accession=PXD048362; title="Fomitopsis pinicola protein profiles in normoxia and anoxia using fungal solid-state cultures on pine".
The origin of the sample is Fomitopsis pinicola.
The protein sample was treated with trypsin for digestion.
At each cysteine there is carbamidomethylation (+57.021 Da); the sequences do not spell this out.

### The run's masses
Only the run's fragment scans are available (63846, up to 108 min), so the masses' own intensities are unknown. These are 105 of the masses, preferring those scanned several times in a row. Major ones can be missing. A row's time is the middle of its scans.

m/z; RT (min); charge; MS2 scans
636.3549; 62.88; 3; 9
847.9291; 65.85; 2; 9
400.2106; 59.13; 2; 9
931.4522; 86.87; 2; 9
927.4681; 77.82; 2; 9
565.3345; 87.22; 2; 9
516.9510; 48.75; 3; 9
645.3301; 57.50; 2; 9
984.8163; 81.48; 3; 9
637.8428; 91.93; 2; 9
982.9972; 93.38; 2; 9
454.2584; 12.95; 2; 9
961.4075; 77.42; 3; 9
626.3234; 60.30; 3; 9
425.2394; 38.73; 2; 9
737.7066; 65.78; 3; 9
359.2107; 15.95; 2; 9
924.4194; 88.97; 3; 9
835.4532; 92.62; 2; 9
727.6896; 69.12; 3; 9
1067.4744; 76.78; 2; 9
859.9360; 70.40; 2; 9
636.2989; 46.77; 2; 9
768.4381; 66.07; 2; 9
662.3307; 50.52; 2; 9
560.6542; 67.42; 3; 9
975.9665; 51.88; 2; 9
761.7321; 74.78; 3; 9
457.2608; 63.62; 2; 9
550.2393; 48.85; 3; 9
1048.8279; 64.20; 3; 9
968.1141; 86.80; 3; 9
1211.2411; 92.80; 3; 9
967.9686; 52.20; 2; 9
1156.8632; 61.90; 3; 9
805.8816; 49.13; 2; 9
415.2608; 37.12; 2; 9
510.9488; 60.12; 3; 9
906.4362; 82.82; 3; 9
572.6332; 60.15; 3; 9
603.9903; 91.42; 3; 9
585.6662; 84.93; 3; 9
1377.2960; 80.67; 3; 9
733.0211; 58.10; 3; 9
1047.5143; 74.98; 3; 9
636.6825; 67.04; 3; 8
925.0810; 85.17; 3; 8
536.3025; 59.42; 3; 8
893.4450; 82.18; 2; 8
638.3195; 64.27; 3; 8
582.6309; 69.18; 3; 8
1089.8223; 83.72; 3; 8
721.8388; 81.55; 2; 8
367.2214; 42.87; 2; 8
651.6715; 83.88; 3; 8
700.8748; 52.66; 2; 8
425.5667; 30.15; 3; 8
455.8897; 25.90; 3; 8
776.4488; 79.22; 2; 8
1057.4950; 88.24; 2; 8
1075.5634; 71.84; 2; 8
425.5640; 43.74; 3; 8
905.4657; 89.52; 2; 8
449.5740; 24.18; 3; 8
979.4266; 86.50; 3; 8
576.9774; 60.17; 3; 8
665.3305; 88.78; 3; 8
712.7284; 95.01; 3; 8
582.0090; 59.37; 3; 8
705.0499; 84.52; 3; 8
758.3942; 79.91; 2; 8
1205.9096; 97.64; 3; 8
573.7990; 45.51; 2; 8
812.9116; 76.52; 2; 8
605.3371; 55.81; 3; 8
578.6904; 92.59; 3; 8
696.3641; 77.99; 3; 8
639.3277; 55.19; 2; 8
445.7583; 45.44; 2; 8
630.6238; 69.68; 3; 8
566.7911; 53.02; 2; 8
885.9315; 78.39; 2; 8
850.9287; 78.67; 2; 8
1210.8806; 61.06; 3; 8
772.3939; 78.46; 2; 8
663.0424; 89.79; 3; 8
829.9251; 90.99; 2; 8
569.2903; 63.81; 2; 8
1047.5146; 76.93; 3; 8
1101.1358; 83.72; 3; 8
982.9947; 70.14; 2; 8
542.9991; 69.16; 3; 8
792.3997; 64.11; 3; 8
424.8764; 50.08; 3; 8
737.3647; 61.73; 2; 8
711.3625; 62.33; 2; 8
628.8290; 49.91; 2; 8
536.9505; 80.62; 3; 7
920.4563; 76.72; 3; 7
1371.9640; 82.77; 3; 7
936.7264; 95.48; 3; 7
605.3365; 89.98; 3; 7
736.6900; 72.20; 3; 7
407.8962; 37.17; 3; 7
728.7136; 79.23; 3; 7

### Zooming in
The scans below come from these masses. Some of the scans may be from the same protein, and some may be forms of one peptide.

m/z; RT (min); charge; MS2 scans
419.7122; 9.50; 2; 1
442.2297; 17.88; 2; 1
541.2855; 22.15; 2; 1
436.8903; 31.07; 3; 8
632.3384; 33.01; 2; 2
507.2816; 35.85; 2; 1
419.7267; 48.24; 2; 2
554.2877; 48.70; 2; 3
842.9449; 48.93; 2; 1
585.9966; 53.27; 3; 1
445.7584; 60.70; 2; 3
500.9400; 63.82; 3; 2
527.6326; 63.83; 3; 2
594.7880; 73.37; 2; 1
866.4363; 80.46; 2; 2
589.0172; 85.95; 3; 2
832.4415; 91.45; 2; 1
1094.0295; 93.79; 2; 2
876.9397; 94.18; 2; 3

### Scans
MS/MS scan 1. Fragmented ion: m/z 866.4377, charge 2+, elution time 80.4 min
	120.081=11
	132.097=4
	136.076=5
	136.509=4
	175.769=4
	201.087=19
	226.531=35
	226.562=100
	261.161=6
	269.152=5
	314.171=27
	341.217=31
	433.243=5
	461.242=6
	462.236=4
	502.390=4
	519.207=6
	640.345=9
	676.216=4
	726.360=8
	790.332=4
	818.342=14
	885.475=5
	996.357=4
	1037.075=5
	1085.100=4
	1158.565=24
Annotated peaks:
m/z 341.217: y3
m/z 640.345: y6
m/z 1158.565: y10
m/z 201.087: b2
m/z 314.171: b3
m/z 461.242: b4
m/z 433.243: a4
m/z 519.207: internal-PEEY
m/z 120.081: immonium F
m/z 136.076: immonium Y
Proposed peptides: {"AELFLPEEYPMAPPK": 0.90}
From: E2 ubiquitin-conjugating enzyme (FOMPIDRAFT_83057, S8F624, Fomitopsis schrenkii)

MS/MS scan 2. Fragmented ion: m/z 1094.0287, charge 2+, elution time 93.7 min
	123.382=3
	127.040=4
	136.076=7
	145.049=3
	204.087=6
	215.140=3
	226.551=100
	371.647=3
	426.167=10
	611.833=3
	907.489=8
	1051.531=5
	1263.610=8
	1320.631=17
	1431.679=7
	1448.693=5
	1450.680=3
Annotated peaks:
m/z 1051.531: y10
m/z 1263.610: y12
m/z 1320.631: y13
m/z 1448.693: y14
m/z 426.167: b3
m/z 1431.679: y14-NH3
m/z 136.076: immonium Y
Proposed peptides: {"YFDVTIQGPDGSPFANGVFR": 0.90}
From: E2 ubiquitin-conjugating enzyme (FOMPIDRAFT_83057, S8F624, Fomitopsis schrenkii)

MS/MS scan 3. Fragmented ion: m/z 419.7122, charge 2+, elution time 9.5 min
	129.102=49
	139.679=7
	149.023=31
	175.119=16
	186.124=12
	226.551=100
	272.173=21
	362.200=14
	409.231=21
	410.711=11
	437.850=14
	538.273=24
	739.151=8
Annotated peaks:
m/z 175.119: y1
m/z 272.173: y2
m/z 409.231: y3
m/z 538.273: y4
m/z 362.200: y6++
m/z 410.711: prec-H2O++
Proposed peptides: {"DGKEHPR": 0.99}
From: Arginase/deacetylase (DAEQUDRAFT_720168, A0A165UIU3, Daedalea quercina)

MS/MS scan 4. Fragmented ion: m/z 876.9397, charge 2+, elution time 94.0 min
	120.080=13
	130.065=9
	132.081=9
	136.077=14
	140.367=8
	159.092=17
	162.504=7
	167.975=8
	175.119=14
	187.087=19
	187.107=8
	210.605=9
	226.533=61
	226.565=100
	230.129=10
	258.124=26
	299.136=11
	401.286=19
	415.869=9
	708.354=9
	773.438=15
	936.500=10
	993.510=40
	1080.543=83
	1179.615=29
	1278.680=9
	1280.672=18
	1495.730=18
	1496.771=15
Annotated peaks:
m/z 175.119: y1
m/z 401.286: y3
m/z 773.438: y6
m/z 936.500: y7
m/z 993.510: y8
m/z 1080.543: y9
m/z 1179.615: y10
m/z 1280.672: y11
m/z 1495.730: y13
m/z 258.124: b2
m/z 230.129: a2
m/z 187.107: internal-VS
m/z 136.077: immonium Y
m/z 159.092: immonium W
Proposed peptides: {"AWSQTVSGYWADLIR": 0.99}
From: Trehalase (FOMPIDRAFT_121769, S8E6J1, Fomitopsis schrenkii)

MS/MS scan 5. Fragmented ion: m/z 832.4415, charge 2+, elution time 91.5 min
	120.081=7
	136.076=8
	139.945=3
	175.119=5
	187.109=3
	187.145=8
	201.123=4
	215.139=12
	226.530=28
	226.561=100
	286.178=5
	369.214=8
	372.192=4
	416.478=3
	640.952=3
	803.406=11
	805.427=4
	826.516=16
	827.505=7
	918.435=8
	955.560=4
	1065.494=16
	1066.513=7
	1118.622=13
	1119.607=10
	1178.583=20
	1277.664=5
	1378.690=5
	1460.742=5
Annotated peaks:
m/z 175.119: y1
m/z 803.406: y7
m/z 918.435: y8
m/z 1065.494: y9
m/z 1178.583: y10
m/z 1277.664: y11
m/z 1378.690: y12
m/z 215.139: b2
m/z 286.178: b3
m/z 369.214: b4-H2O
m/z 187.145: a2
m/z 120.081: immonium F
Proposed peptides: {"TLATVLFDSPEAMIR": 0.99}
From: Clp R domain-containing protein (DAEQUDRAFT_677275, A0A165M262, Daedalea quercina)

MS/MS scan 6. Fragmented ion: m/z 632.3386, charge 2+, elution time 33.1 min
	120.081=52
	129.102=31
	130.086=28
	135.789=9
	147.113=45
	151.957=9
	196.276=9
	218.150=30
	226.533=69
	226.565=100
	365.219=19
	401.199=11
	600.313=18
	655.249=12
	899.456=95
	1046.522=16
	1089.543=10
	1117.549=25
Annotated peaks:
m/z 147.113: y1
m/z 218.150: y2
m/z 365.219: y3
m/z 600.313: b5
m/z 899.456: b8
m/z 1046.522: b9
m/z 1117.549: b10
m/z 129.102: y1-H2O
m/z 130.086: y1-NH3
m/z 1089.543: y10-H2O
m/z 120.081: immonium F
Proposed peptides: {"RSQEVLADFAK": 0.90}
From: Trehalase (FOMPIDRAFT_121769, S8E6J1, Fomitopsis schrenkii)

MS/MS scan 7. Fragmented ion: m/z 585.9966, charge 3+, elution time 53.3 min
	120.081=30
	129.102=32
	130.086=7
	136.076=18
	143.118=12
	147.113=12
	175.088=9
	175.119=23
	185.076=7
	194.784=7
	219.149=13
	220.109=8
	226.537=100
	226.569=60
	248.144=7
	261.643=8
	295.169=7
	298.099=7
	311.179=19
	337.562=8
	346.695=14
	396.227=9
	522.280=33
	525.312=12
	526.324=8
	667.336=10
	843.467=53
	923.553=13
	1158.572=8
Annotated peaks:
m/z 147.113: y1
m/z 522.280: b4
m/z 261.643: b4++
m/z 311.179: b5++
m/z 346.695: b6++
m/z 396.227: b7++
m/z 129.102: y1-H2O
m/z 130.086: y1-NH3
m/z 120.081: b2-NH3++
m/z 136.076: immonium Y
Proposed peptides: {"VREHVAVDLNSILYK": 0.90}
From: Trehalase (FOMPIDRAFT_121769, S8E6J1, Fomitopsis schrenkii)

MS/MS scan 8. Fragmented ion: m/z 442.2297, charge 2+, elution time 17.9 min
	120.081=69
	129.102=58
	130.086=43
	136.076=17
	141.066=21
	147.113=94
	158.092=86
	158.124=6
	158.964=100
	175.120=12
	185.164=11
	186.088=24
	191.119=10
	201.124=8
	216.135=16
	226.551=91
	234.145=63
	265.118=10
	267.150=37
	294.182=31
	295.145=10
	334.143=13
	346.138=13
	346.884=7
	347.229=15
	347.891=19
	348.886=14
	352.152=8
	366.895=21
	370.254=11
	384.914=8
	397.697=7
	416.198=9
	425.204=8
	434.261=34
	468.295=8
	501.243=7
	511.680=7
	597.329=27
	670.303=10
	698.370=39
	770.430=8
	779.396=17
Annotated peaks:
m/z 147.113: y1
m/z 234.145: y2
m/z 347.229: y3
m/z 434.261: y4
m/z 597.329: y5
m/z 698.370: y6
m/z 186.088: b2
m/z 129.102: y1-H2O
m/z 130.086: y1-NH3
m/z 216.135: y2-H2O
m/z 158.092: a2
m/z 201.124: internal-SI
m/z 265.118: internal-TY
m/z 352.152: internal-TYS
m/z 136.076: immonium Y
Proposed peptides: {"NATYSISK": 0.99}
From: NAD-binding protein (FOMPIDRAFT_92899, S8F2Y1, Fomitopsis schrenkii)

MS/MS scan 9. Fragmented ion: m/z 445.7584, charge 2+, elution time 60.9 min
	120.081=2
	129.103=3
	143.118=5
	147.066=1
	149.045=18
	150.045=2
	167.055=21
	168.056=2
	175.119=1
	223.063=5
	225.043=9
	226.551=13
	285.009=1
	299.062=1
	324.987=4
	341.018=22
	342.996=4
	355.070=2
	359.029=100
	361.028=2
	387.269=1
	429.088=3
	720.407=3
Annotated peaks:
m/z 175.119: y1
m/z 387.269: y3
m/z 720.407: y6
m/z 143.118: a2
m/z 120.081: immonium F
Proposed peptides: {"GIGFELVR": 0.90}
From: NAD-binding protein (FOMPIDRAFT_92899, S8F2Y1, Fomitopsis schrenkii)

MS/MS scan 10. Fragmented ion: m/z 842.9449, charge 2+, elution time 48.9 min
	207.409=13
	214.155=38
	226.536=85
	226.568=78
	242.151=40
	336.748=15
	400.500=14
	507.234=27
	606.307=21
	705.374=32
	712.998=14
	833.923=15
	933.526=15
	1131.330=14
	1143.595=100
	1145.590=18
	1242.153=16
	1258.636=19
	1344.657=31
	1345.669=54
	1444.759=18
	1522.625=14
Annotated peaks:
m/z 507.234: y4
m/z 606.307: y5
m/z 705.374: y6
m/z 1143.595: y10
m/z 1344.657: y12
m/z 242.151: b2
m/z 214.155: a2
Proposed peptides: {"QLVSNPNNIVVATCR": 0.90}
From: NAD-binding protein (FOMPIDRAFT_92899, S8F2Y1, Fomitopsis schrenkii)

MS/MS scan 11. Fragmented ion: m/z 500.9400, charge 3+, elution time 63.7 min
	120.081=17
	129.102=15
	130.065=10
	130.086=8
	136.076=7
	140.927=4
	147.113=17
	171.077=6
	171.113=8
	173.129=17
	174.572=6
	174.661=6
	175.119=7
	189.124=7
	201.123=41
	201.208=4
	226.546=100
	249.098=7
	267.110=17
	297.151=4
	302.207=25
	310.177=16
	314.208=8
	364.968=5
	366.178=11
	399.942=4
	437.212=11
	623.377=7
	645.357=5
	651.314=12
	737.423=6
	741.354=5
Annotated peaks:
m/z 147.113: y1
m/z 310.177: y2
m/z 623.377: y5
m/z 737.423: y6
m/z 267.110: b2
m/z 366.178: b3
m/z 437.212: b4
m/z 651.314: b6
m/z 129.102: y1-H2O
m/z 130.086: y1-NH3
m/z 249.098: b2-H2O
m/z 314.208: internal-SIL
m/z 136.076: immonium Y
Proposed peptides: {"EHVAVDLNSILYK": 0.99}
From: Trehalase (FOMPIDRAFT_121769, S8E6J1, Fomitopsis schrenkii)

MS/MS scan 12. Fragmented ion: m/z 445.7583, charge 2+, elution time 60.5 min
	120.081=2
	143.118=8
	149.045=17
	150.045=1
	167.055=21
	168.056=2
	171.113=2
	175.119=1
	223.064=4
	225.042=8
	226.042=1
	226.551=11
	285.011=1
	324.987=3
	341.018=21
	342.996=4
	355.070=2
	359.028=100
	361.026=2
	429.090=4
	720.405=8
Annotated peaks:
m/z 175.119: y1
m/z 720.405: y6
m/z 171.113: b2
m/z 143.118: a2
m/z 120.081: immonium F
Proposed peptides: {"GIGFELVR": 0.90}
From: NAD-binding protein (FOMPIDRAFT_92899, S8F2Y1, Fomitopsis schrenkii)

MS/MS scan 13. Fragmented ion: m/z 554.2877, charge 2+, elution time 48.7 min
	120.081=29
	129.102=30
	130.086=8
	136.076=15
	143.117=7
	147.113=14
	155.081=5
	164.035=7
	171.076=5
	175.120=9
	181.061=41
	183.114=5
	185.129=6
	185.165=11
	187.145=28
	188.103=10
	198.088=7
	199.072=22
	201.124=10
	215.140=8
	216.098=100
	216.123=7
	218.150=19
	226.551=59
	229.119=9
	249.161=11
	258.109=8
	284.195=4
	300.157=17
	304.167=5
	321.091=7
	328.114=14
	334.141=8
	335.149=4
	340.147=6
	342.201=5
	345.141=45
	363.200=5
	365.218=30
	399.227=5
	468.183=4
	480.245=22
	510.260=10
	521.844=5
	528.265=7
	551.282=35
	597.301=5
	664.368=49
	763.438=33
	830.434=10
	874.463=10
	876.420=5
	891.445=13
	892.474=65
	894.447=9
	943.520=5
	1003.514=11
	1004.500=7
Against scan 6, the neutral mass is about 156.10 Da lighter. Recurring here: that scan's y1, y2 and y3.
Annotated peaks:
m/z 147.113: y1
m/z 218.150: y2
m/z 365.218: y3
m/z 480.245: y4
m/z 551.282: y5
m/z 664.368: y6
m/z 763.438: y7
m/z 892.474: y8
m/z 216.098: b2
m/z 345.141: b3
m/z 129.102: y1-H2O
m/z 130.086: y1-NH3
m/z 201.124: y2-NH3
m/z 874.463: y8-H2O
m/z 1003.514: y9-NH3
m/z 198.088: b2-H2O
m/z 199.072: b2-NH3
m/z 328.114: b3-NH3
m/z 188.103: a2
m/z 185.129: internal-LA
m/z 229.119: internal-EV
m/z 258.109: internal-QE
m/z 284.195: internal-VLA
m/z 300.157: internal-LAD
m/z 334.141: internal-ADF
m/z 342.201: internal-EVL
m/z 399.227: internal-VLAD
m/z 120.081: immonium F
Proposed peptides: {"SQEVLADFAK": 0.99}
From: Trehalase (FOMPIDRAFT_121769, S8E6J1, Fomitopsis schrenkii)

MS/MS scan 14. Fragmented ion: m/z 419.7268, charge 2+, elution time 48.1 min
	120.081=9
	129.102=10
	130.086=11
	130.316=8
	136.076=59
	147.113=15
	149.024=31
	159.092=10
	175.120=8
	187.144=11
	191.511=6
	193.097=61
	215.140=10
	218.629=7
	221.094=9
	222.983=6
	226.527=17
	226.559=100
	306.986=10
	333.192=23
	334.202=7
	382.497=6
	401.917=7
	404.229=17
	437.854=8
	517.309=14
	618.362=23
Annotated peaks:
m/z 147.113: y1
m/z 333.192: y2
m/z 404.229: y3
m/z 517.309: y4
m/z 618.362: y5
m/z 221.094: b2
m/z 129.102: y1-H2O
m/z 130.086: y1-NH3
m/z 193.097: a2
m/z 187.144: internal-TL-CO
m/z 215.140: internal-TL
m/z 136.076: immonium Y
m/z 159.092: immonium W
Proposed peptides: {"GYTLAWK": 0.99}
From: Arginase/deacetylase (DAEQUDRAFT_720168, A0A165UIU3, Daedalea quercina)

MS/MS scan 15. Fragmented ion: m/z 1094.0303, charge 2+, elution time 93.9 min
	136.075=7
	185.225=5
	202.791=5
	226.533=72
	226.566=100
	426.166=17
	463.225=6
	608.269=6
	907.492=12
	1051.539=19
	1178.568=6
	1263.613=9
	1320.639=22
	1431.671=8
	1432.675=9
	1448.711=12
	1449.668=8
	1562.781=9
The same precursor as scan 2 and at about the same time. Recurring here: scan 2's b3, y10, y12, y13 and y14.
Annotated peaks:
m/z 907.492: y8
m/z 1051.539: y10
m/z 1263.613: y12
m/z 1320.639: y13
m/z 1448.711: y14
m/z 426.166: b3
m/z 1431.671: y14-NH3
m/z 608.269: b5-H2O
m/z 463.225: internal-FDVT
m/z 136.075: immonium Y
m/z 1432.675: y14-NH3 iso1
Proposed peptides: {"YFDVTIQGPDGSPFANGVFR": 0.90}
From: E2 ubiquitin-conjugating enzyme (FOMPIDRAFT_83057, S8F624, Fomitopsis schrenkii)

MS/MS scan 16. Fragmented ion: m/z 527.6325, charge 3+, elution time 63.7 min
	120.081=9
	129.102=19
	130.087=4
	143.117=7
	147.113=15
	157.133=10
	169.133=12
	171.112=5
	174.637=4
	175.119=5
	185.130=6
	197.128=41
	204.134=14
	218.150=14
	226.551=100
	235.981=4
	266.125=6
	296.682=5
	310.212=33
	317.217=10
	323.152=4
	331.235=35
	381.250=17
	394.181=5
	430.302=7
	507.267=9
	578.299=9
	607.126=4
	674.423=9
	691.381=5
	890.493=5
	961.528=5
Annotated peaks:
m/z 147.113: y1
m/z 204.134: y2
m/z 317.217: y3
m/z 430.302: y4
m/z 674.423: y6
m/z 890.493: y8
m/z 961.528: y9
m/z 185.130: b2
m/z 507.267: b5
m/z 691.381: b7
m/z 129.102: y1-H2O
m/z 130.087: y1-NH3
m/z 157.133: a2
m/z 266.125: internal-AGH
m/z 394.181: internal-AGHQ
Proposed peptides: {"IAGHQLASEMLLLGK": 0.99}
From: ClpP/crotonase (FOMPIDRAFT_1142360, S8FQA6, Fomitopsis schrenkii)

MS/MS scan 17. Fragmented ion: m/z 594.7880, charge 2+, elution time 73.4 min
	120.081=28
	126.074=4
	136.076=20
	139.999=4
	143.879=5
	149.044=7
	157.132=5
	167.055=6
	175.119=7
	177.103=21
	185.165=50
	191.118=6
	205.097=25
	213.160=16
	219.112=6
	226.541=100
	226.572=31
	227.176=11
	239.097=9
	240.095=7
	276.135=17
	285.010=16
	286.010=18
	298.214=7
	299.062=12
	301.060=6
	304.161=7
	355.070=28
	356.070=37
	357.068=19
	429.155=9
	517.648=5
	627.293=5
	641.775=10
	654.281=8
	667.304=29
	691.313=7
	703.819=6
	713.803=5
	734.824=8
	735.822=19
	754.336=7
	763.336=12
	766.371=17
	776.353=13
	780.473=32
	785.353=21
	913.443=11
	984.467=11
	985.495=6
Annotated peaks:
m/z 175.119: y1
m/z 304.161: y2
m/z 667.304: y5
m/z 766.371: y6
m/z 913.443: y7
m/z 984.467: y8
m/z 205.097: b2
m/z 276.135: b3
m/z 177.103: a2
m/z 120.081: immonium F
Proposed peptides: {"GFAFVSFEER": 0.99}
From: Eukaryotic translation initiation factor 3 subunit G (TIF35, S8DL42, Fomitopsis schrenkii)

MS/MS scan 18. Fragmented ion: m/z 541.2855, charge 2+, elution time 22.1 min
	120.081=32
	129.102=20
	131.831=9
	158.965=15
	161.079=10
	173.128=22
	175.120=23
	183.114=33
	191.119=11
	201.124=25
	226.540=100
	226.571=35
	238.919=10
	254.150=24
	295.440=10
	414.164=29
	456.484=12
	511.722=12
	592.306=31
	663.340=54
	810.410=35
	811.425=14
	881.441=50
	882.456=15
Annotated peaks:
m/z 175.120: y1
m/z 592.306: y6
m/z 663.340: y7
m/z 810.410: y8
m/z 881.441: y9
m/z 201.124: b2
m/z 183.114: b2-H2O
m/z 254.150: b3-H2O
m/z 173.128: a2
m/z 120.081: immonium F
Proposed peptides: {"VTAFASTGTAR": 0.99}
From: Cupin type-1 domain-containing protein (FOMPIDRAFT_92334, S8DXU1, Fomitopsis schrenkii)

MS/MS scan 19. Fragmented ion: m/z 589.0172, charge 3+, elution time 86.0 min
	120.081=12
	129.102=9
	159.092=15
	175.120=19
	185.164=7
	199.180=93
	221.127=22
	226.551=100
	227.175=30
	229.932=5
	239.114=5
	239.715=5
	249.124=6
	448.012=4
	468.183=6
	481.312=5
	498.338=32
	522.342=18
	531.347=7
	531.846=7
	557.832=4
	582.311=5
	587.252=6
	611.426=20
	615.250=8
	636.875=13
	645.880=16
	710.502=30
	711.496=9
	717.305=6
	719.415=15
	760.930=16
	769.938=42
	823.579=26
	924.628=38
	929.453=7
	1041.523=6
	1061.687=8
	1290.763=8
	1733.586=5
Annotated peaks:
m/z 175.120: y1
m/z 498.338: y4
m/z 611.426: y5
m/z 710.502: y6
m/z 823.579: y7
m/z 924.628: y8
m/z 1061.687: y9
m/z 531.347: y9++
m/z 1290.763: y12
m/z 645.880: y12++
m/z 719.415: y13++
m/z 769.938: y14++
m/z 227.175: b2
m/z 481.312: y4-NH3
m/z 522.342: y9-H2O++
m/z 636.875: y12-H2O++
m/z 760.930: y14-H2O++
m/z 199.180: a2
m/z 221.127: internal-TF-CO
m/z 239.114: internal-HT
m/z 249.124: internal-TF
m/z 120.081: immonium F
m/z 531.846: y9++ iso1
Proposed peptides: {"IITFGGDHTIVLPILR": 0.99}
From: Arginase/deacetylase (DAEQUDRAFT_720168, A0A165UIU3, Daedalea quercina)

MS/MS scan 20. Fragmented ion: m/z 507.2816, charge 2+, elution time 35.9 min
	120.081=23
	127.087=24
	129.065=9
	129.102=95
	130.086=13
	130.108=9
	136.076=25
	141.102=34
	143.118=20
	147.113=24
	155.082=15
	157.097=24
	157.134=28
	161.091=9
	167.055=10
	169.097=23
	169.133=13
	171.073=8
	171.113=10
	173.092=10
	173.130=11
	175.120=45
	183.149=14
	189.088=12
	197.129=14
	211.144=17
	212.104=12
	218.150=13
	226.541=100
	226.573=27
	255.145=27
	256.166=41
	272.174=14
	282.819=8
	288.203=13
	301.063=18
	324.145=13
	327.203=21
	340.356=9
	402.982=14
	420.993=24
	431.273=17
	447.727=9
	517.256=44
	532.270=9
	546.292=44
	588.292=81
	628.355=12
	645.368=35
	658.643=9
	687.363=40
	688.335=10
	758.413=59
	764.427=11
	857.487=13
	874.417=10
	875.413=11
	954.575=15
Annotated peaks:
m/z 175.120: y1
m/z 272.174: y2
m/z 517.256: y5
m/z 588.292: y6
m/z 687.363: y7
m/z 157.097: b2
m/z 256.166: b3
m/z 327.203: b4
m/z 255.145: y2-NH3
m/z 129.102: a2
Proposed peptides: {"GVVAVAGGMPR": 0.99}
From: ClpP/crotonase (FOMPIDRAFT_1142360, S8FQA6, Fomitopsis schrenkii)

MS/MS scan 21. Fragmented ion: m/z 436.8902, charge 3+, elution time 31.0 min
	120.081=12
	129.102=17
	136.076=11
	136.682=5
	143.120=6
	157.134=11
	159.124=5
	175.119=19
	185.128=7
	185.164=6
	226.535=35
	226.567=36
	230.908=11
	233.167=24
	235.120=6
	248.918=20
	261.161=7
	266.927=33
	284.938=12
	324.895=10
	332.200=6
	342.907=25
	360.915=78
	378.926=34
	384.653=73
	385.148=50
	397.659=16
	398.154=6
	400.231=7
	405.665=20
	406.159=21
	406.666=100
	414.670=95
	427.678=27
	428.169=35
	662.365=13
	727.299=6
Annotated peaks: no ion series assigned
Proposed peptides: no peptide assigned

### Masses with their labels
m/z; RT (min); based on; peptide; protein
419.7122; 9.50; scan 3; DGKEHPR; Arginase/deacetylase (A0A165UIU3)
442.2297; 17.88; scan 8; NATYSISK; NAD-binding protein (S8F2Y1)
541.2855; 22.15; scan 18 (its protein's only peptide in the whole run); VTAFASTGTAR; Cupin type-1 domain-containing protein (S8DXU1) (rests on one peptide)
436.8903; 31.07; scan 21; not assigned; -
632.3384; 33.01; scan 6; RSQEVLADFAK; Trehalase (S8E6J1)
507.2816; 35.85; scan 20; GVVAVAGGMPR; ClpP/crotonase (S8FQA6)
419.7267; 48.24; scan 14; GYTLAWK; Arginase/deacetylase (A0A165UIU3)
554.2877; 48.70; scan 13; SQEVLADFAK; Trehalase (S8E6J1)
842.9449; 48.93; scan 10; QLVSNPNNIVVATCR; NAD-binding protein (S8F2Y1)
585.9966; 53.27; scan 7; VREHVAVDLNSILYK; Trehalase (S8E6J1)
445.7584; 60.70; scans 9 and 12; GIGFELVR; NAD-binding protein (S8F2Y1)
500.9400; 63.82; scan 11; EHVAVDLNSILYK; Trehalase (S8E6J1)
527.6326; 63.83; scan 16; IAGHQLASEMLLLGK; ClpP/crotonase (S8FQA6)
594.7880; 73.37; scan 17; GFAFVSFEER; TIF35
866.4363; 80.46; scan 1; AELFLPEEYPMAPPK; E2 ubiquitin-conjugating enzyme (S8F624)
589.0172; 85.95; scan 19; IITFGGDHTIVLPILR; Arginase/deacetylase (A0A165UIU3)
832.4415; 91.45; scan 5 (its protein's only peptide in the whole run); TLATVLFDSPEAMIR; Clp R domain-containing protein (A0A165M262) (rests on one peptide)
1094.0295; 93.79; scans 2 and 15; YFDVTIQGPDGSPFANGVFR; E2 ubiquitin-conjugating enzyme (S8F624)
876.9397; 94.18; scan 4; AWSQTVSGYWADLIR; Trehalase (S8E6J1)

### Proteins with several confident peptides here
- Scans 1, 2 and 15: 2 peptides of E2 ubiquitin-conjugating enzyme (FOMPIDRAFT_83057, S8F624, Fomitopsis schrenkii). These scans cover residues 34-68 of its 150 residues.
- Scans 3, 14 and 19: 3 peptides of Arginase/deacetylase (DAEQUDRAFT_720168, A0A165UIU3, Daedalea quercina). These scans cover residues 118-124 and 184-206 of its 406 residues.
- Scans 4, 6, 7, 11 and 13: 5 peptides of Trehalase (FOMPIDRAFT_121769, S8E6J1, Fomitopsis schrenkii). These scans cover residues 99-109, 164-178 and 398-412 of its 756 residues.
- Scans 8, 9, 10 and 12: 3 peptides of NAD-binding protein (FOMPIDRAFT_92899, S8F2Y1, Fomitopsis schrenkii). These scans cover residues 25-47 and 167-174 of its 246 residues.
- Scans 16 and 20: 2 peptides of ClpP/crotonase (FOMPIDRAFT_1142360, S8FQA6, Fomitopsis schrenkii). These scans cover residues 130-140 and 144-158 of its 259 residues.